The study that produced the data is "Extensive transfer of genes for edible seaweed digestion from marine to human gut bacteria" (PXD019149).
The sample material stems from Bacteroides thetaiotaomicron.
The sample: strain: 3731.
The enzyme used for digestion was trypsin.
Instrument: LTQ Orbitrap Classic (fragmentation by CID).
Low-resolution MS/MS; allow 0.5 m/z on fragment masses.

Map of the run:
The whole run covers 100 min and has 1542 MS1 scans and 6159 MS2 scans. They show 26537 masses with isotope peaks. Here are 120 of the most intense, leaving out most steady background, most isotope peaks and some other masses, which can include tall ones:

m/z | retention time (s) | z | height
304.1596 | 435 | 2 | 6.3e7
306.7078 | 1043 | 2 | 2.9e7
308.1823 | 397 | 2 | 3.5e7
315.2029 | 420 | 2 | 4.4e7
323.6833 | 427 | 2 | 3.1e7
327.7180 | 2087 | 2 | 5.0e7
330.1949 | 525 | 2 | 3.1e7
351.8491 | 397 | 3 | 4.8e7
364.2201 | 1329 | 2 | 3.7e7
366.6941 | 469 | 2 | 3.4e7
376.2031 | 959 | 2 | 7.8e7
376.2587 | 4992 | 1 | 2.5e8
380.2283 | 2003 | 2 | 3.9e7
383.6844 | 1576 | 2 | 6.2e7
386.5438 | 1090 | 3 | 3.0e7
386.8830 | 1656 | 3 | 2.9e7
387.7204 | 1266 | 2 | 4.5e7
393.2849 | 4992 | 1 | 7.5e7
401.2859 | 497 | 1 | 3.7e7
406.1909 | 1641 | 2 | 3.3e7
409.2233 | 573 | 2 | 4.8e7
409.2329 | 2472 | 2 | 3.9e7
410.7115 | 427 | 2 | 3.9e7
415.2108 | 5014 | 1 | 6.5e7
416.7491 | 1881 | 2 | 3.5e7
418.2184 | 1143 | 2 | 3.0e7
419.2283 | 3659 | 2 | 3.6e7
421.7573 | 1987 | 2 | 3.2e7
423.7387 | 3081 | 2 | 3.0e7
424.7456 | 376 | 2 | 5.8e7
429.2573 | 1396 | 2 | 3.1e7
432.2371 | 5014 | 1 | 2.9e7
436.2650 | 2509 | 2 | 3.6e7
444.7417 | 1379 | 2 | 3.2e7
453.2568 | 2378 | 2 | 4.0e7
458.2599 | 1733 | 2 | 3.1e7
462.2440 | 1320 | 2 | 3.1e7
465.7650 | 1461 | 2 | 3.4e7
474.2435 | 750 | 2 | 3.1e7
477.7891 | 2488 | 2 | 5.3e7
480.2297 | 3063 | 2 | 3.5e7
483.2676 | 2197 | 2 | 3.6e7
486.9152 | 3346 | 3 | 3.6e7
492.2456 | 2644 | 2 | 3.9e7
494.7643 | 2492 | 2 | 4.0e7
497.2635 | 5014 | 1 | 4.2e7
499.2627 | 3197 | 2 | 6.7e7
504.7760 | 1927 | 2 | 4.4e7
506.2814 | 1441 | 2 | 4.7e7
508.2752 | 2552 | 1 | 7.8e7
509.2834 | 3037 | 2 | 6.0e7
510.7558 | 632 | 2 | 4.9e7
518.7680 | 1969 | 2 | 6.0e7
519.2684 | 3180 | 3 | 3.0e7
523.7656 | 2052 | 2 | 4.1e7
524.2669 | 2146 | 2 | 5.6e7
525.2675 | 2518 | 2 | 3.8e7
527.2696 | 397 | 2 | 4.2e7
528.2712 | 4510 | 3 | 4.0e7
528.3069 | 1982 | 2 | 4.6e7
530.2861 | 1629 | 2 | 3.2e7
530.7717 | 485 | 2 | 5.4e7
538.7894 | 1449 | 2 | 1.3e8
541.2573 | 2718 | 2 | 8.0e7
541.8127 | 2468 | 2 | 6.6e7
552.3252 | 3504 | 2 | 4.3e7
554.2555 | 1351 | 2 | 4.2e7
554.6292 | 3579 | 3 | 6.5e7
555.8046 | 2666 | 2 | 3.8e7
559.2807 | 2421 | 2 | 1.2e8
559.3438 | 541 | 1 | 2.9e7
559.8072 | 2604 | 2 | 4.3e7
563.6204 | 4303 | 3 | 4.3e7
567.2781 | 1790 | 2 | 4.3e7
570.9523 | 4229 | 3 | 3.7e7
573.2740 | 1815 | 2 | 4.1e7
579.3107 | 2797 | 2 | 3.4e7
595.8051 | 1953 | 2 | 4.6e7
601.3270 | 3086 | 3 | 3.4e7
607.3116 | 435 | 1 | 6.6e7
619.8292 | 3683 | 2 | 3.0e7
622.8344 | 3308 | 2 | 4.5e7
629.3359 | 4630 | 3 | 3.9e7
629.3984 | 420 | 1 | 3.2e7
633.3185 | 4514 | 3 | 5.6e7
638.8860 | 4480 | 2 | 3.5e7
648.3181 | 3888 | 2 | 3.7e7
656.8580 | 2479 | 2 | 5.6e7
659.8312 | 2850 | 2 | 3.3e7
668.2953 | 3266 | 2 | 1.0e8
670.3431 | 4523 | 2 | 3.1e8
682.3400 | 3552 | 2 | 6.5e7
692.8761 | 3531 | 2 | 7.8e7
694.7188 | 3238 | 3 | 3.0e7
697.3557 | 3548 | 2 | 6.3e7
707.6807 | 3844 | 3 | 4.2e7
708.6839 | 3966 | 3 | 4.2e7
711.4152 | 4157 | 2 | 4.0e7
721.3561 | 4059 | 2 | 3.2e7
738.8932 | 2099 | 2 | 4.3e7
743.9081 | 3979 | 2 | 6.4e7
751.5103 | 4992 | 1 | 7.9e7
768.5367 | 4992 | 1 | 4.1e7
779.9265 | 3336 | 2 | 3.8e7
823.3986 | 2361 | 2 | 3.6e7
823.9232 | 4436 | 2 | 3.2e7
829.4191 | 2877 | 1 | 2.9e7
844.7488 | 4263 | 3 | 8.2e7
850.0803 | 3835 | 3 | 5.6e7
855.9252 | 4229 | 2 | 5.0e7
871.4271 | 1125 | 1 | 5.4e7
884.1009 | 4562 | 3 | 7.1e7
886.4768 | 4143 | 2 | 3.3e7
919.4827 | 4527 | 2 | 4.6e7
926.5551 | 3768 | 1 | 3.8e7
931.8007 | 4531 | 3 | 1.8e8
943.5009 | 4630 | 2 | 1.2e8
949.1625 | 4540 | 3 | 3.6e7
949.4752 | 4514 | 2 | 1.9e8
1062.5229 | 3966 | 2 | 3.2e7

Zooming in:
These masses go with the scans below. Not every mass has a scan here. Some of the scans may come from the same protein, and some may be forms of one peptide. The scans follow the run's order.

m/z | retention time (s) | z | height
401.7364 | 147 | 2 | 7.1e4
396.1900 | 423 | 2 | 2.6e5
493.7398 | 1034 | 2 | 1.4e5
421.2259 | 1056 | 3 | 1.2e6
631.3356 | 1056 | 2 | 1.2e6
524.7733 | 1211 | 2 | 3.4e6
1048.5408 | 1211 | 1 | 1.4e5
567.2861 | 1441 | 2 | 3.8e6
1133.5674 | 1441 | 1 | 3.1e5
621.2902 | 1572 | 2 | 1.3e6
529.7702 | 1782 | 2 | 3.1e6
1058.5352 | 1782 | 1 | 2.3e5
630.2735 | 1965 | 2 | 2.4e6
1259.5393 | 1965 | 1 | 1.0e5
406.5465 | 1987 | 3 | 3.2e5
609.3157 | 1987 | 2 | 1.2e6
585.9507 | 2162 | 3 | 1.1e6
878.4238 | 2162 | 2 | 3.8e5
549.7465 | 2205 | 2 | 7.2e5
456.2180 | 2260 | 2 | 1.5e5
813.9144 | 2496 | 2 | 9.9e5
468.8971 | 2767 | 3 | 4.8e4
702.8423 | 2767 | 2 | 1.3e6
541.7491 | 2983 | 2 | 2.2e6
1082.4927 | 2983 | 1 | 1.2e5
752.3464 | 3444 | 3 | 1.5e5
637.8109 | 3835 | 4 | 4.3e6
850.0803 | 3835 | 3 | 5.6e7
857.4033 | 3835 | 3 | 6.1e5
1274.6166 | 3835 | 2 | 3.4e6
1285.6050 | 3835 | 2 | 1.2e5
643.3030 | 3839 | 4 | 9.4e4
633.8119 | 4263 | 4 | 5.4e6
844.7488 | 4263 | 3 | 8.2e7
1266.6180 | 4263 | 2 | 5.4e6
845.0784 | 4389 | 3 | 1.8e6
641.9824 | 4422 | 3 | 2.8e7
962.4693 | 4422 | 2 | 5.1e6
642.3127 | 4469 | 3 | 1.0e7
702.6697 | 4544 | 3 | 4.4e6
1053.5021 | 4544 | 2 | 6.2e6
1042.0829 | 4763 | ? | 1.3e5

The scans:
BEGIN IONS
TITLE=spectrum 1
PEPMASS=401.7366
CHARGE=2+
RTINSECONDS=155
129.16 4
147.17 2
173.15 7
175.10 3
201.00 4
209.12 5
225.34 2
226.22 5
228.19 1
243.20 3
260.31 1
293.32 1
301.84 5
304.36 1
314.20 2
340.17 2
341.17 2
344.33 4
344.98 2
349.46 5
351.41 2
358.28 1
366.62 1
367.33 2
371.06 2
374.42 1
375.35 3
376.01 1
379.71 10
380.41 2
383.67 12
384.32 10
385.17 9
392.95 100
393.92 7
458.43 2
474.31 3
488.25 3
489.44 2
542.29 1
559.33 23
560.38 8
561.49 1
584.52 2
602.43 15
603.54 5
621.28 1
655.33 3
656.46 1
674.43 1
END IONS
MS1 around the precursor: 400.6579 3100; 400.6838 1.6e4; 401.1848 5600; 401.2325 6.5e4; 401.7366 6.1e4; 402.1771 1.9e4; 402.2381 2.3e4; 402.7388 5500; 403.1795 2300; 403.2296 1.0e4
Peak labels: 147.17 (y1 +K), 474.31 (y4 +ETP), 602.43 (y5 +K), 301.84 (y5^2), 201.00 (b2 +TV), 559.33 (b5 +KET), 129.16 (y1-18), 226.22 (y2-18), 173.15 (a2), 392.95 (parent-18^2), 560.38 (b5 13C), 603.54 (y5 13C)
Call: TVKETPK
How sure: 99%

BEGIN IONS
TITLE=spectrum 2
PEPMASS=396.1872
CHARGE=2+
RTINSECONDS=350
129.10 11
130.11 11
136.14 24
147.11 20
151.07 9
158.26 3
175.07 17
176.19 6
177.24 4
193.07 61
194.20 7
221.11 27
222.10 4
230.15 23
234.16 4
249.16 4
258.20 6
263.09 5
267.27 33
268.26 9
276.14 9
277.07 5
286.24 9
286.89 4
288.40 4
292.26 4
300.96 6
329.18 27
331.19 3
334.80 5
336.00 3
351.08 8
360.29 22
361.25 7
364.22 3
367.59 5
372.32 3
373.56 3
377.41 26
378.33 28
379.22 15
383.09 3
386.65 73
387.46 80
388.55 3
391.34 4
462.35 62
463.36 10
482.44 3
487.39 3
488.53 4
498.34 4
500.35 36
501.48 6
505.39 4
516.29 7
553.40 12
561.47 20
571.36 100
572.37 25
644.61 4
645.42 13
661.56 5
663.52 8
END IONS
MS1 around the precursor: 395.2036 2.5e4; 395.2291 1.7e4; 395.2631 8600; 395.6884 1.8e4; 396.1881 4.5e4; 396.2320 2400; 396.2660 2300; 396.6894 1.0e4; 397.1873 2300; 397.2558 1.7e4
Peak labels: 147.11 (y1 +K), 276.14 (y2 +E), 500.35 (y4 +SH), 571.36 (y5 +A), 286.24 (y5^2), 221.11 (b2 +GY), 292.26 (b3 +A), 516.29 (b5 +SH), 645.42 (b6 +E), 129.10 (y1-18), 258.20 (y2-18), 498.34 (b5-18), 193.07 (a2), 387.46 (parent-18^2), 136.14 (immonium Y), 501.48 (y4 13C), 572.37 (y5 13C)
Call: GYASHEK
How sure: 99%

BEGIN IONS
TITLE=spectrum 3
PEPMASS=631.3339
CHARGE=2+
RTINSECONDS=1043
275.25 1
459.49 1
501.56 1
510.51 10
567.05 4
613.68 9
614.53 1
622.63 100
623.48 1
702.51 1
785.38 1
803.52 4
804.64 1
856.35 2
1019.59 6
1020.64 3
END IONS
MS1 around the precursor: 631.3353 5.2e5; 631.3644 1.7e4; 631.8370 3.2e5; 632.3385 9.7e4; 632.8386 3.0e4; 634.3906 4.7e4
Peak labels: 275.25 (y2 +KK), 459.49 (y4 +AI), 1019.59 (y9), 510.51 (y9^2), 567.05 (y10^2 +I), 785.38 (b7-18), 622.63 (parent-18^2), 1020.64 (y9 13C)
Call: EISETNEAIKK
How sure: 99%

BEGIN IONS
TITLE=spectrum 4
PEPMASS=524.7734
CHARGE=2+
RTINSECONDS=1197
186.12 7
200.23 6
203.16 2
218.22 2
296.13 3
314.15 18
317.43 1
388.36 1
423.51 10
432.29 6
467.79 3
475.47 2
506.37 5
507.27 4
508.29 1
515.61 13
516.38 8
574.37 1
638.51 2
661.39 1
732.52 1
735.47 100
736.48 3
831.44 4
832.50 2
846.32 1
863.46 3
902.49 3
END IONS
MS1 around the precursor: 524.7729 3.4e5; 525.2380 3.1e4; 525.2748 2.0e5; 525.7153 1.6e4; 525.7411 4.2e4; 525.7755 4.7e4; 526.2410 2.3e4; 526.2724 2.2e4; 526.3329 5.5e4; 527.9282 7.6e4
Peak labels: 218.22 (y2 +AK), 388.36 (y4 +AV), 638.51 (y6 +YS), 735.47 (y7 +P), 863.46 (y8 +Q), 432.29 (y8^2), 467.79 (y9^2 +A), 186.12 (b3 +GGA), 314.15 (b4 +Q), 574.37 (b6 +PY), 661.39 (b7 +S), 831.44 (b9 +AV), 902.49 (b10 +A), 200.23 (y2-18), 423.51 (y8-18^2), 296.13 (b4-18), 515.61 (parent-18^2), 736.48 (y7 13C), 832.50 (b9 13C)
Call: GGAQPYSAVAK
How sure: 99%

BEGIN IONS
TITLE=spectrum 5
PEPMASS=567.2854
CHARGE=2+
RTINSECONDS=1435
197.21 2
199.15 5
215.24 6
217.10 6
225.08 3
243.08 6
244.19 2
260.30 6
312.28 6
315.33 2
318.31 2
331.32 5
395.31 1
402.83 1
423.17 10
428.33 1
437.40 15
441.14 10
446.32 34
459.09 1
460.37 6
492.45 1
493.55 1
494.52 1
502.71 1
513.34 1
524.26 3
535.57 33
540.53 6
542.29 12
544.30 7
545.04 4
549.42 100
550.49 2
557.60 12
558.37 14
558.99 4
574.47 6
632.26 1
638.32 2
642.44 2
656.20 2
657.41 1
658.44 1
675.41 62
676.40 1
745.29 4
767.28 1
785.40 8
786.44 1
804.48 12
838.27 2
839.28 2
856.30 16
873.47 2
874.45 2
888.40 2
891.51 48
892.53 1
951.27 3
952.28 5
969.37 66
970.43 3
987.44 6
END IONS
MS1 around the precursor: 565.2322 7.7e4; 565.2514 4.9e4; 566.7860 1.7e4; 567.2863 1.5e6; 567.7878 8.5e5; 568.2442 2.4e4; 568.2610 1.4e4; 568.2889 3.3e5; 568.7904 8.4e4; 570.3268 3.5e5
Relative to scan 3, this peptide measures about 128.10 Da lighter. Moved by the same mass, divided by the ion's charge: that scan's y4 to 331.32 (y3 here), y9 to 891.51 (y8 here), y9^2 to 446.32 (y8^2 here).
Peak labels: 260.30 (y2 +IK), 331.32 (y3 +A), 460.37 (y4 +E), 574.47 (y5 +N), 675.41 (y6 +T), 804.48 (y7 +E), 891.51 (y8 +S), 446.32 (y8^2), 987.44 (b9), 437.40 (y8-18^2), 225.08 (b2-18), 312.28 (b3-18), 441.14 (b4-18), 542.29 (b5-18), 785.40 (b7-18), 856.30 (b8-18), 215.24 (a2), 558.37 (parent-18^2), 676.40 (y6 13C), 892.53 (y8 13C)
Call: EISETNEAIK
How sure: 99%

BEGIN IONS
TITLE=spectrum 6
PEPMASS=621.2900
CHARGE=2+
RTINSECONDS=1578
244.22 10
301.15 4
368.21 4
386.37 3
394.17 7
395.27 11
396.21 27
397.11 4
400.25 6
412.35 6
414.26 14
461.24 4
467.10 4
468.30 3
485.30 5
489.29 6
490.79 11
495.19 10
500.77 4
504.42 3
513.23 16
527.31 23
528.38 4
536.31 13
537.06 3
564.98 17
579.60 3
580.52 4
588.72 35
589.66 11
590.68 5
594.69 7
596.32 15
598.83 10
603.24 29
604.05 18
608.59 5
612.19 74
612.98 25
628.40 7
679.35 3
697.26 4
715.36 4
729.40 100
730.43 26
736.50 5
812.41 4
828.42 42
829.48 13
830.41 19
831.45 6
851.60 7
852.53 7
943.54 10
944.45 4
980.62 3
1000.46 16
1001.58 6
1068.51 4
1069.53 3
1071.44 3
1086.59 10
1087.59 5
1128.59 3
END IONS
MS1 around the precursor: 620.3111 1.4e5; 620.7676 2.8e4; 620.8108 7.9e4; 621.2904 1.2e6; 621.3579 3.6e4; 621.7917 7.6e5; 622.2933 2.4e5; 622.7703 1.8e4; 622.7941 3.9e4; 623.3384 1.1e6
Peak labels: 412.35 (y3 +QQH), 527.31 (y4 +D), 628.40 (y5 +T), 729.40 (y6 +T), 828.42 (y7 +V), 943.54 (y8 +D), 1000.46 (y9 +G), 500.77 (y9^2), 1071.44 (y10 +A), 536.31 (y10^2), 1128.59 (y11 +G), 564.98 (y11^2), 414.26 (b5), 513.23 (b6 +V), 715.36 (b8 +TT), 830.41 (b9 +D), 1086.59 (b11 +QQ), 394.17 (y3-18), 395.27 (y3-17), 396.21 (b5-18), 596.32 (b7-18), 812.41 (b9-18), 1068.51 (b11-18), 485.30 (a6), 612.19 (parent-18^2), 397.11 (b5-18 13C), 528.38 (y4 13C), 730.43 (y6 13C), 829.48 (y7 13C), 831.45 (b9 13C), 944.45 (y8 13C), 1001.58 (y9 13C), 1087.59 (b11 13C)
Call: IGAGDVTTDQQH
How sure: 99%

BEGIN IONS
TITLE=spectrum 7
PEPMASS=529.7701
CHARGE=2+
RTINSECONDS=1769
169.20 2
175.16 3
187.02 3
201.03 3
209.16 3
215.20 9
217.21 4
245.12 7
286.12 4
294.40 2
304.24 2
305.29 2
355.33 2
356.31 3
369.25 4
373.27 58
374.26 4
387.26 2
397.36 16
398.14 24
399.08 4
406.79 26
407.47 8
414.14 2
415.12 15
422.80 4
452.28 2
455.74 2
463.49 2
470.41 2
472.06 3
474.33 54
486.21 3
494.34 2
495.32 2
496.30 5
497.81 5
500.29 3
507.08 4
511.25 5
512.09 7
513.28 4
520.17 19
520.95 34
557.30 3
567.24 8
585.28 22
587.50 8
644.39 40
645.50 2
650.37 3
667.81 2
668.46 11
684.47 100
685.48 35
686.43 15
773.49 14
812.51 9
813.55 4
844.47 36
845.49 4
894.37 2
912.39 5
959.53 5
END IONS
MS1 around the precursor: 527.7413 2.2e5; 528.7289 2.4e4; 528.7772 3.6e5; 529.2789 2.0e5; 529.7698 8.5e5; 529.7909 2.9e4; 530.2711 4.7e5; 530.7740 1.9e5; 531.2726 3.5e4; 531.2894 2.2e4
Peak labels: 373.27 (y3 +PEK), 474.33 (y4 +T), 587.50 (y5 +L), 644.39 (y6 +G), 773.49 (y7 +E), 844.47 (y8 +A), 422.80 (y8^2), 959.53 (y9 +D), 215.20 (b2 +VD), 286.12 (b3 +A), 415.12 (b4 +E), 585.28 (b6 +GL), 686.43 (b7 +T), 912.39 (b9 +PE), 355.33 (y3-18), 356.31 (y3-17), 397.36 (b4-18), 567.24 (b6-18), 668.46 (b7-18), 557.30 (a6), 520.95 (parent-18^2), 374.26 (y3 13C), 645.50 (y6 13C), 845.49 (y8 13C)
Call: VDAEGLTPEK
How sure: 99%

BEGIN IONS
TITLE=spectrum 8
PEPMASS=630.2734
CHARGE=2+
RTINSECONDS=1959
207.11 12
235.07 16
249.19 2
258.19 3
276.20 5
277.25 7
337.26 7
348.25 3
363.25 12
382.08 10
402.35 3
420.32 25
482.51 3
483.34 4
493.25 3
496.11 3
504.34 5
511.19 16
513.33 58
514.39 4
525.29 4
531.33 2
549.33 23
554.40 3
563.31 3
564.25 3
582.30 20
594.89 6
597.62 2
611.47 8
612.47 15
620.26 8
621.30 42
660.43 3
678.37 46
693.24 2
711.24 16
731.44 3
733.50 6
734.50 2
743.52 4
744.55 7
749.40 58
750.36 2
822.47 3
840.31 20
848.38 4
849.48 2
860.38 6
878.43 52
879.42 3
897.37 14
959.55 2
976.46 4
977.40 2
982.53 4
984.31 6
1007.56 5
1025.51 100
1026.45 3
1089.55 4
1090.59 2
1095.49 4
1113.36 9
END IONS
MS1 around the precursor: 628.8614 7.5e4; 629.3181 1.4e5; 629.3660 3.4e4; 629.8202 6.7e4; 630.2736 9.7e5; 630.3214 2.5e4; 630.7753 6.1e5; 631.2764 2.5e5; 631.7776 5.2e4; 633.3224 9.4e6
Peak labels: 276.20 (y2 +EK), 363.25 (y3 +S), 420.32 (y4 +G), 549.33 (y5 +E), 678.37 (y6 +E), 749.40 (y7 +A), 878.43 (y8 +E), 1025.51 (y9 +F), 513.33 (y9^2), 594.89 (y10^2 +Y), 235.07 (b2 +AY), 382.08 (b3 +F), 511.19 (b4 +E), 582.30 (b5 +A), 711.24 (b6 +E), 840.31 (b7 +E), 897.37 (b8 +G), 984.31 (b9 +S), 1113.36 (b10 +E), 258.19 (y2-18), 402.35 (y4-18), 531.33 (y5-18), 660.43 (y6-18), 731.44 (y7-18), 860.38 (y8-18), 1007.56 (y9-18), 493.25 (b4-18), 564.25 (b5-18), 693.24 (b6-18), 822.47 (b7-18), 1095.49 (b10-18), 207.11 (a2), 483.34 (a4), 621.30 (parent-18^2), 750.36 (y7 13C), 1026.45 (y9 13C)
Call: AYFEAEEGSEK
How sure: 99%

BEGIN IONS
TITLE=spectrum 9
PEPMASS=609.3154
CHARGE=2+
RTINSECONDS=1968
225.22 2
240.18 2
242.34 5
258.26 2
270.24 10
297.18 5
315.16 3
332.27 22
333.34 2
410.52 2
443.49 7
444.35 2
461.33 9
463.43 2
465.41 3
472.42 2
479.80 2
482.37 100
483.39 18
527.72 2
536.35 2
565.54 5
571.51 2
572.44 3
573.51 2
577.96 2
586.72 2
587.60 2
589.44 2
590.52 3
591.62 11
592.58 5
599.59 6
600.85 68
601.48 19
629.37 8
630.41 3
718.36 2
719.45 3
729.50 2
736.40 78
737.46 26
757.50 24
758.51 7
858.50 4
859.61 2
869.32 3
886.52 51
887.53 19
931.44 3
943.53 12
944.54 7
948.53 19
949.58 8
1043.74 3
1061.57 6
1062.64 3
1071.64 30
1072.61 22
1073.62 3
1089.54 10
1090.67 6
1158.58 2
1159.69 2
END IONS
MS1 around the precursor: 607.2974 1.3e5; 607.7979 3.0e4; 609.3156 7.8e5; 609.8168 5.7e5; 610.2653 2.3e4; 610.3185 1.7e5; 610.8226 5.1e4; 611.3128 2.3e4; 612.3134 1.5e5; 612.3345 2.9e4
Peak labels: 332.27 (y3 +GQK), 461.33 (y4 +E), 589.44 (y5 +Q), 736.40 (y6 +F), 948.53 (y8 +PD), 1061.57 (y9 +I), 270.24 (b2 +RI), 482.37 (b4 +PD), 629.37 (b5 +F), 757.50 (b6 +Q), 886.52 (b7 +E), 943.53 (b8 +G), 1071.64 (b9 +Q), 258.26 (y2-17), 572.44 (y5-17), 718.36 (y6-18), 719.45 (y6-17), 931.44 (y8-17), 465.41 (b4-17), 242.34 (a2), 858.50 (a7), 483.39 (b4 13C), 630.41 (b5 13C), 737.46 (y6 13C), 758.51 (b6 13C), 887.53 (b7 13C), 944.54 (b8 13C), 949.58 (y8 13C), 1062.64 (y9 13C), 1072.61 (b9 13C)
Call: RIPDFQEGQK
How sure: 99%

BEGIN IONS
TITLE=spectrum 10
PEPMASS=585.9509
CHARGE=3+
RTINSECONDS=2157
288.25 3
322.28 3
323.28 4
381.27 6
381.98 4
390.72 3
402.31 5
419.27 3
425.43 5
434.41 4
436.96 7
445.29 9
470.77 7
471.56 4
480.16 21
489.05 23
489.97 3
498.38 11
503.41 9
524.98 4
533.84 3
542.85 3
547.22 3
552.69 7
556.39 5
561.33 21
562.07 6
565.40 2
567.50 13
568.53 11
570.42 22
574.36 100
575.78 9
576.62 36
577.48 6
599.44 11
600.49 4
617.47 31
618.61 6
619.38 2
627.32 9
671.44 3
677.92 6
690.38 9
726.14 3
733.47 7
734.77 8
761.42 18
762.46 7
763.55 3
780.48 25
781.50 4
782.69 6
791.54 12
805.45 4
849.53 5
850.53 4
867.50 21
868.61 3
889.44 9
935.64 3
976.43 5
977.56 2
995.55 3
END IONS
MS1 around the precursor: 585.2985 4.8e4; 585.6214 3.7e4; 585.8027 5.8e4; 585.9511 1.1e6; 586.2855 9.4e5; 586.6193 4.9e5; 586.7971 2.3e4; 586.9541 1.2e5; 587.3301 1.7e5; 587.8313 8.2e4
Peak labels: 288.25 (y2 +IR), 402.31 (y3 +N), 503.41 (y4 +T), 617.47 (y5 +N), 780.48 (y6 +Y), 867.50 (y7 +S), 434.41 (y7^2), 995.55 (y8 +Q), 498.38 (y8^2), 533.84 (y9^2 +A), 690.38 (b6), 761.42 (b7 +A), 381.27 (b7^2), 889.44 (b8 +Q), 445.29 (b8^2), 976.43 (b9 +S), 489.05 (b9^2), 570.42 (b10^2 +Y), 677.92 (b12^2 +NT), 791.54 (b14^2 +NI), 599.44 (y5-18), 600.49 (y5-18 13C), 618.61 (y5 13C), 781.50 (y6 13C), 868.61 (y7 13C)
Call: KNFNDAAQSYNTNIR
How sure: 99%

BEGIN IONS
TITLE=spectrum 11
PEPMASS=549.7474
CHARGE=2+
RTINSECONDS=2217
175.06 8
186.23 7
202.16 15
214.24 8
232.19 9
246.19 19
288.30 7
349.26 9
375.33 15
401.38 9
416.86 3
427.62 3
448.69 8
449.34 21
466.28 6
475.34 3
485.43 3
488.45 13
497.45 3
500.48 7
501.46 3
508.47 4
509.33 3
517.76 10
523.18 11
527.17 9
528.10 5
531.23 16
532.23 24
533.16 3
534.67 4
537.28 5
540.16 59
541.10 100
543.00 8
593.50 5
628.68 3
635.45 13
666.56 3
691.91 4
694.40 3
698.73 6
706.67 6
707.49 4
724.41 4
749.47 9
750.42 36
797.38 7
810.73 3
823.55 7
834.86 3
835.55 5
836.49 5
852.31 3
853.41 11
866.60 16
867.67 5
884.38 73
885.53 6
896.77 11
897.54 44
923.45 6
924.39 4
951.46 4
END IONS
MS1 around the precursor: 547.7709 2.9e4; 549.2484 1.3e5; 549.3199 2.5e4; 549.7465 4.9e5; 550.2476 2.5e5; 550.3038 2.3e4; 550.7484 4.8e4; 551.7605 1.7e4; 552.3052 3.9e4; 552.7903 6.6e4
Peak labels: 246.19 (y2 +AR), 375.33 (y3 +E), 488.45 (y4 +L), 635.45 (y5 +M(ox)), 750.42 (y6 +N(deam)), 897.54 (y7 +F), 449.34 (y7^2), 202.16 (b2 +SN), 349.26 (b3 +F), 724.41 (b6 +N(deam)M(ox)L), 853.41 (b7 +E), 541.10 (parent-18^2)
Call: SNFN(deam)M(ox)LEAR
How sure: 99%

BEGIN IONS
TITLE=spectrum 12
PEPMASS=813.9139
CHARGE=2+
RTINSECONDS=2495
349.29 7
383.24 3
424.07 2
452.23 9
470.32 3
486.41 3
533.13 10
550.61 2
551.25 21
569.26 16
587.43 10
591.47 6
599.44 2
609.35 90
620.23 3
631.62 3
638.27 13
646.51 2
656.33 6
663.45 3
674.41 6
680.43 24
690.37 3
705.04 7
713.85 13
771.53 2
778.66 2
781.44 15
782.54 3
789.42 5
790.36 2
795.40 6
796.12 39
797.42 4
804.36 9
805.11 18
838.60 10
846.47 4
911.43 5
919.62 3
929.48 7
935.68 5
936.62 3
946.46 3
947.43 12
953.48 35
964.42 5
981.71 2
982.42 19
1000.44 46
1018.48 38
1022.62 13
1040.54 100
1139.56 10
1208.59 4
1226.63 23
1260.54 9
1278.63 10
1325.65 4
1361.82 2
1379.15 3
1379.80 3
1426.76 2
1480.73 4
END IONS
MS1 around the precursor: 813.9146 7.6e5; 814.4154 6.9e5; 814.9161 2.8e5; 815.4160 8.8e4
Peak labels: 349.29 (y3 +TTK), 609.35 (y5 +PY), 680.43 (y6 +A), 781.44 (y7 +T), 838.60 (y8 +G), 953.48 (y9 +N(deam)), 1040.54 (y10 +S), 1139.56 (y11 +V), 1226.63 (y12 +S), 1325.65 (y13 +V), 1426.76 (y14 +T), 713.85 (y14^2), 587.43 (b6), 674.41 (b7 +S), 789.42 (b8 +N(deam)), 846.47 (b9 +G), 947.43 (b10 +T), 1018.48 (b11 +A), 1278.63 (b13 +PY), 1379.80 (b14 +T), 1480.73 (b15 +T), 1208.59 (y12-18), 383.24 (b4-18), 470.32 (b5-18), 569.26 (b6-18), 656.33 (b7-18), 771.53 (b8-18), 929.48 (b10-18), 1000.44 (b11-18), 1260.54 (b13-18), 1361.82 (b14-18), 646.51 (a7), 805.11 (parent-18^2), 782.54 (y7 13C), 790.36 (b8 13C)
Call: TVTVSVSN(deam)GTAPYTTK
How sure: 99%

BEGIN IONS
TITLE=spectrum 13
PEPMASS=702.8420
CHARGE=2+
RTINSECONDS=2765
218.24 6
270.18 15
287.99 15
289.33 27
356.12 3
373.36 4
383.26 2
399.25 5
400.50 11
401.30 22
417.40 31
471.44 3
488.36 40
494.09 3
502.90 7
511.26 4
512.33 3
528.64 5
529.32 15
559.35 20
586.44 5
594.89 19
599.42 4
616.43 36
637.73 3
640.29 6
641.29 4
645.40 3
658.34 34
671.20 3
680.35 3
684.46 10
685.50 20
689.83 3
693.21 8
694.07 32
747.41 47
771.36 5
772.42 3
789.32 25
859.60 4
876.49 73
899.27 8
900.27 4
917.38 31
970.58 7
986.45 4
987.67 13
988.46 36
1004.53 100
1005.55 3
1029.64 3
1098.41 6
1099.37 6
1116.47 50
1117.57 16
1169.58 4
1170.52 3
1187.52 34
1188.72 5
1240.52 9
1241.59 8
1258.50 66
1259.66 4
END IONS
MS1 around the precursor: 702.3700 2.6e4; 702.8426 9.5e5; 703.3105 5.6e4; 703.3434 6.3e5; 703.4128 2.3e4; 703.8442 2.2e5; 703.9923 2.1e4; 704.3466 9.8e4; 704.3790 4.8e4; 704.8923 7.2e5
Peak labels: 218.24 (y2 +AK), 289.33 (y3 +A), 417.40 (y4 +Q), 488.36 (y5 +A), 616.43 (y6 +Q), 747.41 (y7 +M), 876.49 (y8 +E), 1004.53 (y9 +Q), 502.90 (y9^2), 559.35 (y10^2 +L), 594.89 (y11^2 +A), 645.40 (y12^2 +T), 287.99 (b3 +DTA), 401.30 (b4 +L), 529.32 (b5 +Q), 658.34 (b6 +E), 789.32 (b7 +M), 917.38 (b8 +Q), 988.46 (b9 +A), 1116.47 (b10 +Q), 1187.52 (b11 +A), 1258.50 (b12 +A), 399.25 (y4-18), 599.42 (y6-17), 986.45 (y9-18), 270.18 (b3-18), 383.26 (b4-18), 511.26 (b5-18), 640.29 (b6-18), 771.36 (b7-18), 899.27 (b8-18), 970.58 (b9-18), 1098.41 (b10-18), 1169.58 (b11-18), 1240.52 (b12-18), 373.36 (a4), 694.07 (parent-18^2), 1005.55 (y9 13C), 1259.66 (b12 13C)
Call: DTALQEMQAQAAK
How sure: 99%

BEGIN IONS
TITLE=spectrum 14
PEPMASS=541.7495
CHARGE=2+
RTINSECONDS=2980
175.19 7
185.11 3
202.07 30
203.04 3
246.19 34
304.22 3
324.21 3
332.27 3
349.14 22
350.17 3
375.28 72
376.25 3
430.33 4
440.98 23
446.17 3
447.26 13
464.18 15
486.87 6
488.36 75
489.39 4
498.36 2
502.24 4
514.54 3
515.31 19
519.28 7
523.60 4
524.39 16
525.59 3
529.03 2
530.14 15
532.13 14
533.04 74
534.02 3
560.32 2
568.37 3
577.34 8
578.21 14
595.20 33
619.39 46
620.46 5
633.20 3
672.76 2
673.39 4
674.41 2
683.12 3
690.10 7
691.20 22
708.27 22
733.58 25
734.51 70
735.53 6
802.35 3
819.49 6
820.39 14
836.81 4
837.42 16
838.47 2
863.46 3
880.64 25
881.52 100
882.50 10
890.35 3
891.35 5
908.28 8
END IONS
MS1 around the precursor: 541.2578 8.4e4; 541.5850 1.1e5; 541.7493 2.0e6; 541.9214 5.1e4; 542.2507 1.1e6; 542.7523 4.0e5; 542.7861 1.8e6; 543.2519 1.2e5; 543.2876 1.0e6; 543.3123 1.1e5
Against scan 11, this peptide measures about 16.00 Da lighter. The peaks in common include scan 11's b2, b3, y2, y3 and y4. Moved by the same mass: scan 11's b6 to 708.27, b7 to 837.42, y5 to 619.39, y6 to 734.51, y7 to 881.52.
Peak labels: 175.19 (y1 +R), 246.19 (y2 +A), 375.28 (y3 +E), 488.36 (y4 +L), 619.39 (y5 +M), 734.51 (y6 +N(deam)), 881.52 (y7 +F), 498.36 (y8^2 +N), 202.07 (b2 +SN), 349.14 (b3 +F), 464.18 (b4 +N(deam)), 595.20 (b5 +M), 708.27 (b6 +L), 837.42 (b7 +E), 863.46 (y7-18), 185.11 (b2-17), 332.27 (b3-17), 446.17 (b4-18), 447.26 (b4-17), 577.34 (b5-18), 578.21 (b5-17), 820.39 (b7-17), 890.35 (b8-18), 891.35 (b8-17), 533.04 (parent-18^2), 350.17 (b3 13C), 376.25 (y3 13C), 489.39 (y4 13C), 620.46 (y5 13C), 735.53 (y6 13C), 838.47 (b7 13C), 882.50 (y7 13C)
Call: SNFN(deam)MLEAR
How sure: 95%

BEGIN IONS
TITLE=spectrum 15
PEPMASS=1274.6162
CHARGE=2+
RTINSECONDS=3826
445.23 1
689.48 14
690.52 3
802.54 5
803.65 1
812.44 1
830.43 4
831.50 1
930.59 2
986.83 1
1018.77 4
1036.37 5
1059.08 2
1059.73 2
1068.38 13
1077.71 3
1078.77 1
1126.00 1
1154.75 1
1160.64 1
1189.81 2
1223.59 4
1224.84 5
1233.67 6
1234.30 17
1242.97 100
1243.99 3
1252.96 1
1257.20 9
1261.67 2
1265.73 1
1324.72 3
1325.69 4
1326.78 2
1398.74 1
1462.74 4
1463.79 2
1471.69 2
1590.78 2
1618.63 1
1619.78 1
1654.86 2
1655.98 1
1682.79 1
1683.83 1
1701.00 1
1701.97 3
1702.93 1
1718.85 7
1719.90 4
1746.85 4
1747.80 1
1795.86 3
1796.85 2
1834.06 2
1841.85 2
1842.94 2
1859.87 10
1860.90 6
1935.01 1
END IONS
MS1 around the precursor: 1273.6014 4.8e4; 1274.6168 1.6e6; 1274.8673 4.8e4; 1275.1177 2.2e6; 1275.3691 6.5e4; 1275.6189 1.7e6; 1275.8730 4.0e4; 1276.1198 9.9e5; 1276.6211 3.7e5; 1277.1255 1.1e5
Peak labels: 689.48 (y7), 802.54 (y8 +L), 1077.71 (y10 +FQ), 1224.84 (y11 +M(ox)), 1325.69 (y12 +T), 1462.74 (y13 +H), 1018.77 (y18^2), 1189.81 (y22^2), 830.43 (b9), 1223.59 (b12 +QQH), 1324.72 (b13 +T), 1471.69 (b14 +M(ox)), 1746.85 (b16 +FQ), 1859.87 (b17 +L), 1701.97 (y15-17), 812.44 (b9-18), 1841.85 (b17-18), 1068.38 (y19^2 or b11-18), 690.52 (y7 13C), 803.65 (y8 13C), 831.50 (b9 13C), 1078.77 (y10 13C), 1326.78 (y12 13C), 1463.79 (y13 13C), 1702.93 (y15-17 13C), 1747.80 (b16 13C), 1860.90 (b17 13C)
Call: IGAGDVTTDQQHTM(ox)FQLPFGAAAR
How sure: 99%

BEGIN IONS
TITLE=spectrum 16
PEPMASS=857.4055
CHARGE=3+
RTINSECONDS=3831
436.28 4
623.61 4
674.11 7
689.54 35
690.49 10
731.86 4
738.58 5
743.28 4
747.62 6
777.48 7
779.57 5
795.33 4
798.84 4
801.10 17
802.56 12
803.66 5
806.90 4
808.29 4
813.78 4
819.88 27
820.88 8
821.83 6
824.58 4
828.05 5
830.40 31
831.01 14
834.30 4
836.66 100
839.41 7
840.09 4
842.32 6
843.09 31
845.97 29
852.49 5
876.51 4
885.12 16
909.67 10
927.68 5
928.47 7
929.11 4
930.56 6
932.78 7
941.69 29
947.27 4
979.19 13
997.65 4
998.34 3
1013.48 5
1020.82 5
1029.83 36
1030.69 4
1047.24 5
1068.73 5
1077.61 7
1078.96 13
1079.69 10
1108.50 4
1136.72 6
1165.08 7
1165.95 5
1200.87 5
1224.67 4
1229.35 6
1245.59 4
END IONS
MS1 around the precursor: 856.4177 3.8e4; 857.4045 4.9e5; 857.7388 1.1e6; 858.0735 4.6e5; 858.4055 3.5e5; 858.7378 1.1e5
Compared with scan 15, the neutral mass is about 21.98 Da heavier. The peaks in common include scan 15's y7, y8, y10 and y11. Moved by the same mass, divided by the ion's charge: scan 15's b9 to 852.49, b12 to 1245.59, y18^2 to 1029.83, y22^2 to 1200.87.
Peak labels: 689.54 (y7), 802.56 (y8 +L), 930.56 (y9 +Q), 1077.61 (y10 +F), 1224.67 (y11 +M(ox)), 928.47 (y16^2), 979.19 (y17^2 +T), 1029.83 (y18^2 +T), 1078.96 (y19^2 +V), 1136.72 (y20^2 +D), 1165.08 (y21^2 +G), 1200.87 (y22^2 +A), 801.10 (y22^3), 1229.35 (y23^2 +G), 819.88 (y23^3), 852.49 (b9), 1108.50 (b11 +QQ), 1245.59 (b12 +H), 885.12 (b16^2), 941.69 (b17^2 +L), 690.49 (y7 13C), 803.66 (y8 13C)
Call: IGAGDVTTDQQHTM(ox)FQLPFGAAAR and a sodium ion in place of a proton (+21.982 Da), position not fixed by the fragments
How sure: 90%

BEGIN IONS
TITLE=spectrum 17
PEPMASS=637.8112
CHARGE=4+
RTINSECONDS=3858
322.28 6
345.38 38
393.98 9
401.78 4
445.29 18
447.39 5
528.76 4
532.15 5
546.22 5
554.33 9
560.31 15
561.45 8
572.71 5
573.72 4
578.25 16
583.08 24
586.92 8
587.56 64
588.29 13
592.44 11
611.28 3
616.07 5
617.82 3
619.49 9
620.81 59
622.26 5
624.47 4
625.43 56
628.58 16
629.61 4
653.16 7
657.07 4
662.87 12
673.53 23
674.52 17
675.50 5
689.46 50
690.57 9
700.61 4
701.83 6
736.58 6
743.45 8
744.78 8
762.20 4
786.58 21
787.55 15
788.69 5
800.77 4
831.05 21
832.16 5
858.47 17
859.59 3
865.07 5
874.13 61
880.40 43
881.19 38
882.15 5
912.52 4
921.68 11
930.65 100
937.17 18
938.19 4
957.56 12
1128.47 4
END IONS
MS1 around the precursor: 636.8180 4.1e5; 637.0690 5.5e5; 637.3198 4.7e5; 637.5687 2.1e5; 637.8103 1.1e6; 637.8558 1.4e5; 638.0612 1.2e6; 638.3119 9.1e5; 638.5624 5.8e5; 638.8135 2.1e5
Peak labels: 445.29 (y5), 592.44 (y6 +F), 689.46 (y7 +P), 345.38 (y7^2), 662.87 (b13^2), 736.58 (b14^2 +M(ox)), 874.13 (b16^2 +FQ), 921.68 (b17-18^2), 930.65 (y9 or b17^2), 690.57 (y7 13C)
Call: IGAGDVTTDQQHTM(ox)FQLPFGAAAR
How sure: 90%

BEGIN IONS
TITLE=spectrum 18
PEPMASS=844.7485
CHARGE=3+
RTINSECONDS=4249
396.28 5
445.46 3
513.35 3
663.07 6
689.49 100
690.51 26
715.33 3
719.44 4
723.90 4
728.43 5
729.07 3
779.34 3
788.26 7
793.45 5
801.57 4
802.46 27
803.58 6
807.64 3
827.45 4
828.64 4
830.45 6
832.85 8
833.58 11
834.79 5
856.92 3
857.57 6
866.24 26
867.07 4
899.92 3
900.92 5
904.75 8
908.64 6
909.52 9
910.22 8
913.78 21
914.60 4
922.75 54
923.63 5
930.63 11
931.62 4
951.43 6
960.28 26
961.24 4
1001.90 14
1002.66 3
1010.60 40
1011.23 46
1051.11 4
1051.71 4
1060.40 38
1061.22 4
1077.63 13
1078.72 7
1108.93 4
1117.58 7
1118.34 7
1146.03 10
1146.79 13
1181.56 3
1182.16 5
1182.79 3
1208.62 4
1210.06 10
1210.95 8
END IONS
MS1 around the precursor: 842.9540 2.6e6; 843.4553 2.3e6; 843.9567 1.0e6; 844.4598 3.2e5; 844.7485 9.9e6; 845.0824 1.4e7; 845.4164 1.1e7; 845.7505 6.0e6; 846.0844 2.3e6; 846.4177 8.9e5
Against scan 17, this peptide measures about 15.99 Da lighter. Recurring here: that scan's b13^2, y5 and y7. Moved by the same mass, divided by the ion's charge: that scan's b14^2 to 728.43, b16^2 to 866.24.
Peak labels: 445.46 (y5), 689.49 (y7 +PF), 802.46 (y8 +L), 930.63 (y9 +Q), 1077.63 (y10 +F), 1208.62 (y11 +M), 723.90 (y13^2 +HT), 909.52 (y16^2 +DQQ), 960.28 (y17^2 +T), 1010.60 (y18^2 +T), 1060.40 (y19^2 +V), 1117.58 (y20^2 +D), 1146.03 (y21^2 +G), 1210.06 (y23^2 +GA), 513.35 (b6), 830.45 (b9 +TTD), 663.07 (b13^2), 728.43 (b14^2 +M), 866.24 (b16^2 +FQ), 922.75 (b17^2 +L), 396.28 (b5-18), 1001.90 (y18-18^2 or y18-17^2), 690.51 (y7 13C), 803.58 (y8 13C), 931.62 (y9 13C), 1078.72 (y10 13C)
Call: IGAGDVTTDQQHTMFQLPFGAAAR
How sure: 99%

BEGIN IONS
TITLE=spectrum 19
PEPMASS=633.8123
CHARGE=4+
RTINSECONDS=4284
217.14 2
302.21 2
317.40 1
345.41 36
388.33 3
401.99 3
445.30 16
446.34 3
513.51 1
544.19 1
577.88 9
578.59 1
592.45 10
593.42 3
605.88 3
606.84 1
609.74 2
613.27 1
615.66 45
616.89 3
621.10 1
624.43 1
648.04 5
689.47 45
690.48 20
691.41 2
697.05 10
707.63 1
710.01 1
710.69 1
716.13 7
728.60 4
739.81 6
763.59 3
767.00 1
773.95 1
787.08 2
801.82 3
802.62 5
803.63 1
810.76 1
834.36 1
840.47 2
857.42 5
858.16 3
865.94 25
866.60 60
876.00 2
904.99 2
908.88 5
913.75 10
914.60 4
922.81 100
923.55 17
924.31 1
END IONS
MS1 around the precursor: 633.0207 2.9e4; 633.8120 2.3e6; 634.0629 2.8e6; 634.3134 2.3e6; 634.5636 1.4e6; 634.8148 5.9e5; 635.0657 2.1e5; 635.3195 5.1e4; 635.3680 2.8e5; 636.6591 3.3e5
Same neutral mass as scan 18, in a different charge state. Shared peaks include that scan's b14^2, b16^2, b17^2, y5, y7 and y8.
Peak labels: 388.33 (y4), 445.30 (y5 +G), 592.45 (y6 +F), 689.47 (y7 +P), 345.41 (y7^2), 802.62 (y8 +L), 401.99 (y8^2), 728.60 (b14^2), 865.94 (b16^2 +FQ), 922.81 (b17^2 +L), 913.75 (b17-18^2), 446.34 (y5 13C), 593.42 (y6 13C), 690.48 (y7 13C), 803.63 (y8 13C)
Call: IGAGDVTTDQQHTMFQLPFGAAAR
How sure: 90%

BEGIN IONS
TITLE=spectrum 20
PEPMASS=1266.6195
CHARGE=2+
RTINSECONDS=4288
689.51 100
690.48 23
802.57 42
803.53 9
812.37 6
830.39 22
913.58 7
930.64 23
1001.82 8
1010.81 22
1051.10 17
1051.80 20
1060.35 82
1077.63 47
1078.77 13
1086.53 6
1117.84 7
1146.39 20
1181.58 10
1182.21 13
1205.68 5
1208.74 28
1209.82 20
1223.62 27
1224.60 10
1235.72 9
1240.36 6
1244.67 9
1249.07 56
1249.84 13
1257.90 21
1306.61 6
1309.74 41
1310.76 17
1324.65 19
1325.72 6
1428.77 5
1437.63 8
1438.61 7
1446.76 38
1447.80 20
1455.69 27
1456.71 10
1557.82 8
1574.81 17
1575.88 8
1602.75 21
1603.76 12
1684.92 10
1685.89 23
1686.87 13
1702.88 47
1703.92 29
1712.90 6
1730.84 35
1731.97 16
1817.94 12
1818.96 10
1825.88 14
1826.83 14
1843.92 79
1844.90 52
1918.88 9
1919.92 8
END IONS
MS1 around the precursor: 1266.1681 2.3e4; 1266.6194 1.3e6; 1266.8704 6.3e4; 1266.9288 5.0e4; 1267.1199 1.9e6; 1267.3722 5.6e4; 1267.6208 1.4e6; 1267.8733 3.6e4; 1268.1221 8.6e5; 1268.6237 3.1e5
Same neutral mass as scan 18, in a different charge state. The peaks in common include scan 18's y8, y9, y10, y11, y18^2, y19^2, y20^2 and y21^2.
Peak labels: 689.51 (y7), 802.57 (y8 +L), 930.64 (y9 +Q), 1077.63 (y10 +F), 1208.74 (y11 +M), 1309.74 (y12 +T), 1446.76 (y13 +H), 1574.81 (y14 +Q), 1702.88 (y15 +Q), 1817.94 (y16 +D), 1918.88 (y17 +T), 1010.81 (y18^2 +T), 1060.35 (y19^2 +V), 1117.84 (y20^2 +D), 1146.39 (y21^2 +G), 1181.58 (y22^2 +A), 830.39 (b9), 1086.53 (b11 +QQ), 1223.62 (b12 +H), 1324.65 (b13 +T), 1455.69 (b14 +M), 1602.75 (b15 +F), 1730.84 (b16 +Q), 1843.92 (b17 +L), 913.58 (y9-17), 1428.77 (y13-18), 1557.82 (y14-17), 1684.92 (y15-18), 1685.89 (y15-17), 1051.10 (y19-18^2), 812.37 (b9-18), 1205.68 (b12-18), 1306.61 (b13-18), 1437.63 (b14-18), 1712.90 (b16-18), 1825.88 (b17-18), 1257.90 (parent-18^2), 690.48 (y7 13C), 803.53 (y8 13C), 1078.77 (y10 13C), 1209.82 (y11 13C), 1224.60 (b12 13C), 1310.76 (y12 13C), 1325.72 (b13 13C), 1447.80 (y13 13C), 1456.71 (b14 13C), 1575.88 (y14 13C), 1603.76 (b15 13C), 1686.87 (y15-17 13C), 1703.92 (y15 13C), 1731.97 (b16 13C), 1818.96 (y16 13C), 1826.83 (b17-18 13C), 1844.90 (b17 13C), 1919.92 (y17 13C)
Call: IGAGDVTTDQQHTMFQLPFGAAAR
How sure: 99%

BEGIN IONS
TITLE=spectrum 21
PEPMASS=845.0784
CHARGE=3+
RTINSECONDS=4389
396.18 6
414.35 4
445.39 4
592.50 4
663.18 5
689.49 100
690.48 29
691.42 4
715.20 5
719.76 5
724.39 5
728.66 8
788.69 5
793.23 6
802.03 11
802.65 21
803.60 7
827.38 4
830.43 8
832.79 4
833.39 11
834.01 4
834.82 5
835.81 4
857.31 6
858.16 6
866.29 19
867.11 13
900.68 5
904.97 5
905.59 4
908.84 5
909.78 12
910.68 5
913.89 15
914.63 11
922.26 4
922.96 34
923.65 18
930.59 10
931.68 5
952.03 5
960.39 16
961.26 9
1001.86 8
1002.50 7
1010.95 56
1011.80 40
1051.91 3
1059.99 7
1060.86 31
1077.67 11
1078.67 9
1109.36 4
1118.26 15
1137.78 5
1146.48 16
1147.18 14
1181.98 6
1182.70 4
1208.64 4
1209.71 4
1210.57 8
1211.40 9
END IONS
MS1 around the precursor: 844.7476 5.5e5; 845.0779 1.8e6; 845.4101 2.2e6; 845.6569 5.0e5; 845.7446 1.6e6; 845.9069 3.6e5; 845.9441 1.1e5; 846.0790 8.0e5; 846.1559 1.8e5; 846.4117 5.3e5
Relative to scan 20, the neutral mass is about 0.99 Da heavier. Recurring here: that scan's b9, y7, y8, y18^2, y20^2 and y21^2.
Peak labels: 445.39 (y5), 592.50 (y6 +F), 689.49 (y7 +P), 802.65 (y8 +L), 724.39 (y13^2), 909.78 (y16^2 +DQQ), 960.39 (y17^2 +T), 1010.95 (y18^2 +T), 1060.86 (y19^2 +V), 1118.26 (y20^2 +D), 1146.48 (y21^2 +G), 1210.57 (y23^2 +GA), 414.35 (b5), 830.43 (b9), 728.66 (b14^2), 802.03 (b15^2 +F), 866.29 (b16^2 +Q(deam)), 922.96 (b17^2 +L), 396.18 (b5-18), 930.59 (a10), 690.48 (y7 13C), 803.60 (y8 13C)
Call: IGAGDVTTDQQHTMFQ(deam)LPFGAAAR
How sure: 65%
Other contenders: IGAGDVTTDQQ(deam)HTMFQLPFGAAAR (15%); IGAGDVTTDQ(deam)QHTMFQLPFGAAAR (10%)
The site of the modification is ambiguous.

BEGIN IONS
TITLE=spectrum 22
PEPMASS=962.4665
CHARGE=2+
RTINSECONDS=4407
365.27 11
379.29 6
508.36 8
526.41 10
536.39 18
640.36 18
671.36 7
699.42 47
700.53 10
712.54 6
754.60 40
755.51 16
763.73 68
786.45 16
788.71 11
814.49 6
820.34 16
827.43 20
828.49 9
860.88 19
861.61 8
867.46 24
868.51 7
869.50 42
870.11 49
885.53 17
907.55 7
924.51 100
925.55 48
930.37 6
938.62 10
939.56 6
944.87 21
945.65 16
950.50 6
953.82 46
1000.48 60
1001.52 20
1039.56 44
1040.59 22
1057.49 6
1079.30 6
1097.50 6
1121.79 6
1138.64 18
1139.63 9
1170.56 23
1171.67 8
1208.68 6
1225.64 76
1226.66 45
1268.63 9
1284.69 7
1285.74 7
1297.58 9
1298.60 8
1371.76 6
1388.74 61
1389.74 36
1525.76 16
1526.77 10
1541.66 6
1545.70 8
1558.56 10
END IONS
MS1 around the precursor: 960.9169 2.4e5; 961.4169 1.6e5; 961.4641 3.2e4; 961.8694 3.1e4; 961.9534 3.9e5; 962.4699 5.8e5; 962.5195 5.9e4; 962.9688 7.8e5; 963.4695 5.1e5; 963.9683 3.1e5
Peak labels: 379.29 (y3 +GFR), 526.41 (y4 +F), 640.36 (y5 +N), 924.51 (y8 +GLN), 1039.56 (y9 +D), 1138.64 (y10 +V), 1225.64 (y11 +S), 1388.74 (y12 +Y), 1525.76 (y13 +H), 763.73 (y13^2), 869.50 (y15^2 +VL), 536.39 (b5), 699.42 (b6 +Y), 786.45 (b7 +S), 885.53 (b8 +V), 1000.48 (b9 +D), 1057.49 (b10 +G), 1170.56 (b11 +L), 1284.69 (b12 +N), 1545.70 (b14 +NF), 907.55 (y8-17), 1208.68 (y11-17), 1371.76 (y12-17), 671.36 (a6), 754.60 (y6 or y13-18^2), 867.46 (y7 or b8-18), 953.82 (parent-18^2), 700.53 (b6 13C), 925.55 (y8 13C), 1001.52 (b9 13C), 1040.59 (y9 13C), 1139.63 (y10 13C), 1171.67 (b11 13C), 1226.66 (y11 13C), 1389.74 (y12 13C), 1526.77 (y13 13C)
Call: ADVLHYSVDGLNNFGFR
How sure: 99%

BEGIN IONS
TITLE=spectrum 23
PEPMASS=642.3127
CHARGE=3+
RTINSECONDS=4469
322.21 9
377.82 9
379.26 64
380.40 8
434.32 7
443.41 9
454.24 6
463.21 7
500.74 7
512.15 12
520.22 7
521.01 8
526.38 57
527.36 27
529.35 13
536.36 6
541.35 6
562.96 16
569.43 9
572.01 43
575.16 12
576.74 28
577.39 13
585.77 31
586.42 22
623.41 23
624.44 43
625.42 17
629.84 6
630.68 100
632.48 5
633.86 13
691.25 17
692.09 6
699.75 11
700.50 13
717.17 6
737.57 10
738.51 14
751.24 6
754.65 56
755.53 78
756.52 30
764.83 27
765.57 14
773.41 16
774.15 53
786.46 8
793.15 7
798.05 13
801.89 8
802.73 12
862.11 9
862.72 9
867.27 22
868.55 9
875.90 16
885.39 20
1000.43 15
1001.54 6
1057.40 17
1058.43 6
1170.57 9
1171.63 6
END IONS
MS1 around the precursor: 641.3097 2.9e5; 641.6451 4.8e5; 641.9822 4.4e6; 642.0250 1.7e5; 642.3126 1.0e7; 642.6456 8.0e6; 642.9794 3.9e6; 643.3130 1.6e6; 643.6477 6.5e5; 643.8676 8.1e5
Compared with scan 22, this peptide measures about 1.00 Da heavier. Recurring here: scan 22's b5, b7, b8, b9, b10, b11, y3 and y4.
Peak labels: 322.21 (y2 +FR), 379.26 (y3 +G), 526.38 (y4 +F), 755.53 (y6 +NN(deam)), 868.55 (y7 +L), 463.21 (y8^2 +G), 536.36 (b5), 786.46 (b7 +YS), 885.39 (b8 +V), 443.41 (b8^2), 1000.43 (b9 +D), 500.74 (b9^2), 1057.40 (b10 +G), 529.35 (b10^2), 1170.57 (b11 +L), 585.77 (b11^2), 700.50 (b13^2 +NN(deam)), 774.15 (b14^2 +F), 802.73 (b15^2 +G), 875.90 (b16^2 +F), 434.32 (b8-18^2), 520.22 (b10-18^2), 576.74 (b11-18^2), 633.86 (b12-18^2), 764.83 (b14-18^2), 380.40 (y3 13C), 527.36 (y4 13C), 756.52 (y6 13C), 1001.54 (b9 13C), 1058.43 (b10 13C), 1171.63 (b11 13C)
Call: ADVLHYSVDGLNN(deam)FGFR
How sure: 55%
Other contenders: ADVLHYSVDGLN(deam)NFGFR (35%); ADVLHYSVDGLNNFGFR selected as M+1 (5%)

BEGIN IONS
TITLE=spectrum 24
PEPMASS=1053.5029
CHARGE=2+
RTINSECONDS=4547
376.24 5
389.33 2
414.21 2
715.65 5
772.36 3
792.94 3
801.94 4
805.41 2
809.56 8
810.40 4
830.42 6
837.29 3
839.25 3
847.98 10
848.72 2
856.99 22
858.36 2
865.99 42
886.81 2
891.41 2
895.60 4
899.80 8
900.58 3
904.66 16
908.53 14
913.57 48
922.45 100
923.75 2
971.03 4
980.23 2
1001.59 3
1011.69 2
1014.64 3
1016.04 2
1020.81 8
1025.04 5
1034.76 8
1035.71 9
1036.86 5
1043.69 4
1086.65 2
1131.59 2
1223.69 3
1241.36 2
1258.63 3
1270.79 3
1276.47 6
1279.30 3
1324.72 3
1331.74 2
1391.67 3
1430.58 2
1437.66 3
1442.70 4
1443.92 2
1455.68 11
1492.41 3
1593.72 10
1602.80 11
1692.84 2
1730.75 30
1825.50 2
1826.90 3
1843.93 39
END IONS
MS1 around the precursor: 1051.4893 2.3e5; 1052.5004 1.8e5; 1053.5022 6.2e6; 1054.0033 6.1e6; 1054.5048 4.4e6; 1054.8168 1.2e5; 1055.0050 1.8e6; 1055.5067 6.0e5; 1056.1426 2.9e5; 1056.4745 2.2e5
Against scan 19, the neutral mass is about 426.23 Da lighter. Shared peaks include scan 19's b16^2 and b17^2. Shifted by that mass: that scan's y8 to 376.24 (y3 here).
Peak labels: 376.24 (y3 +LPF), 1391.67 (y11), 1593.72 (y13 +TT), 1692.84 (y14 +V), 904.66 (y15^2 +D), 414.21 (b5), 830.42 (b9), 1086.65 (b11 +QQ), 1223.69 (b12 +H), 1324.72 (b13 +T), 1455.68 (b14 +M), 1602.80 (b15 +F), 1730.75 (b16 +Q), 865.99 (b16^2), 1843.93 (b17 +L), 922.45 (b17^2), 971.03 (b18^2 +P), 1131.59 (y9-17), 1258.63 (y10-18), 1437.66 (b14-18), 856.99 (b16-18^2), 1826.90 (b17-17), 913.57 (b17-18^2)
Call: IGAGDVTTDQQHTMFQLPF
How sure: 99%

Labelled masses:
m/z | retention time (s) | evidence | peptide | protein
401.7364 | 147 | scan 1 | TVKETPK | Pilus assembly protein N-terminal domain-containing protein (A0A0P0F8L0)
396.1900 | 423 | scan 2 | GYASHEK | LemA family protein (A0A0P0FT99)
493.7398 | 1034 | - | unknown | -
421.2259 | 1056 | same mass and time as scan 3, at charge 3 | EISETNEAIKK | DUF4296 domain-containing protein (A0A139JW95)
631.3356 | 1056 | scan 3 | EISETNEAIKK | DUF4296 domain-containing protein (A0A139JW95)
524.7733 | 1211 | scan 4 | GGAQPYSAVAK | Pilus assembly protein N-terminal domain-containing protein (A0A0P0F8L0)
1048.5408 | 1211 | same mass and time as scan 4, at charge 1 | GGAQPYSAVAK | Pilus assembly protein N-terminal domain-containing protein (A0A0P0F8L0)
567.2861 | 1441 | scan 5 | EISETNEAIK | DUF4296 domain-containing protein (A0A139JW95)
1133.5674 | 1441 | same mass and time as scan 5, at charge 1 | EISETNEAIK | DUF4296 domain-containing protein (A0A139JW95)
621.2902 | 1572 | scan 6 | IGAGDVTTDQQH | Porin family protein (A0A0P0FET4)
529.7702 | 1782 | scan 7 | VDAEGLTPEK | LemA family protein (A0A0P0FT99)
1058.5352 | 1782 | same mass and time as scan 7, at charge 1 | VDAEGLTPEK | LemA family protein (A0A0P0FT99)
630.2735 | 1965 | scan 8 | AYFEAEEGSEK | LemA family protein (A0A0P0FT99)
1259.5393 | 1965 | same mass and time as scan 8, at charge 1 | AYFEAEEGSEK | LemA family protein (A0A0P0FT99)
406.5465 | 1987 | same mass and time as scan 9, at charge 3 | RIPDFQEGQK | DUF4296 domain-containing protein (A0A139JW95)
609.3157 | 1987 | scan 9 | RIPDFQEGQK | DUF4296 domain-containing protein (A0A139JW95)
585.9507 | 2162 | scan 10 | KNFNDAAQSYNTNIR | LemA family protein (A0A0P0FT99)
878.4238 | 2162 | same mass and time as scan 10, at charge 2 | KNFNDAAQSYNTNIR | LemA family protein (A0A0P0FT99)
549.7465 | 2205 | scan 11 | SNFN(deam)M(ox)LEAR | Porin family protein (A0A0P0FET4)
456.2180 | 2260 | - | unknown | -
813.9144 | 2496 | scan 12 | TVTVSVSN(deam)GTAPYTTK | Pilus assembly protein N-terminal domain-containing protein (A0A0P0F8L0)
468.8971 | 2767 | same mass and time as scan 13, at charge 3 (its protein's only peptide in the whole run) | DTALQEMQAQAAK | BT_3410 (rests on one peptide)
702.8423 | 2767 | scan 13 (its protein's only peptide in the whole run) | DTALQEMQAQAAK | BT_3410 (rests on one peptide)
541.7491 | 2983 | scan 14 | SNFN(deam)MLEAR | Porin family protein (A0A0P0FET4)
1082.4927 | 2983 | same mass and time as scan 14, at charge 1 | SNFN(deam)MLEAR | Porin family protein (A0A0P0FET4)
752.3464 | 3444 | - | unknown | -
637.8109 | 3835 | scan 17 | IGAGDVTTDQQHTM(ox)FQLPFGAAAR | Porin family protein (A0A0P0FET4)
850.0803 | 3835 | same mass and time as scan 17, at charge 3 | IGAGDVTTDQQHTM(ox)FQLPFGAAAR | Porin family protein (A0A0P0FET4)
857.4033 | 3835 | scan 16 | IGAGDVTTDQQHTM(ox)FQLPFGAAAR and a sodium ion in place of a proton (+21.982 Da), position not fixed by the fragments | Porin family protein (A0A0P0FET4)
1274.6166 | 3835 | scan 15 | IGAGDVTTDQQHTM(ox)FQLPFGAAAR | Porin family protein (A0A0P0FET4)
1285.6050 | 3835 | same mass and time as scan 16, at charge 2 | IGAGDVTTDQQHTM(ox)FQLPFGAAAR + a sodium ion in place of a proton (+21.982 Da) (site open) | Porin family protein (A0A0P0FET4)
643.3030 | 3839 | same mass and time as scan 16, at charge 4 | IGAGDVTTDQQHTM(ox)FQLPFGAAAR with a sodium ion in place of a proton (+21.982 Da); the site is not settled | Porin family protein (A0A0P0FET4)
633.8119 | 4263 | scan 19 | IGAGDVTTDQQHTMFQLPFGAAAR | Porin family protein (A0A0P0FET4)
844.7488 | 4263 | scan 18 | IGAGDVTTDQQHTMFQLPFGAAAR | Porin family protein (A0A0P0FET4)
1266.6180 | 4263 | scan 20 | IGAGDVTTDQQHTMFQLPFGAAAR | Porin family protein (A0A0P0FET4)
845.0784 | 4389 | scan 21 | IGAGDVTTDQQHTMFQ(deam)LPFGAAAR (site uncertain) | Porin family protein (A0A0P0FET4)
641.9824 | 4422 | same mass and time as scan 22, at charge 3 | ADVLHYSVDGLNNFGFR | Porin family protein (A0A0P0FET4)
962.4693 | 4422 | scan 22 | ADVLHYSVDGLNNFGFR | Porin family protein (A0A0P0FET4)
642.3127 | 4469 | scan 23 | ADVLHYSVDGLNN(deam)FGFR (modification uncertain) | Porin family protein (A0A0P0FET4)
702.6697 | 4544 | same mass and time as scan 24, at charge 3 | IGAGDVTTDQQHTMFQLPF | Porin family protein (A0A0P0FET4)
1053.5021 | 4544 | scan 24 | IGAGDVTTDQQHTMFQLPF | Porin family protein (A0A0P0FET4)
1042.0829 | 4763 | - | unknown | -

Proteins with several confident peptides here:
- Scans 1, 4 and 12: 3 peptides of Pilus assembly protein N-terminal domain-containing protein (DW011_25640, A0A0P0F8L0). These scans cover residues 48-63, 109-115 and 141-151 of its 194 residues.
- Scans 2, 7, 8 and 10: 4 peptides of LemA family protein (DW780_17645, A0A0P0FT99). These scans cover residues 60-66, 84-93, 146-160 and 177-187 of its 193 residues.
- Scans 3, 5 and 9: 3 peptides of DUF4296 domain-containing protein (BatF92_13850, A0A139JW95). These scans cover residues 102-112 and 122-131 of its 132 residues.
- Scans 6, 11, 14, 15, 16, 17, 18, 19, 20, 21, 22, 23 and 24: 5 peptides of Porin family protein (DW011_12395, A0A0P0FET4). These scans cover residues 92-115, 141-149 and 187-203 of its 208 residues.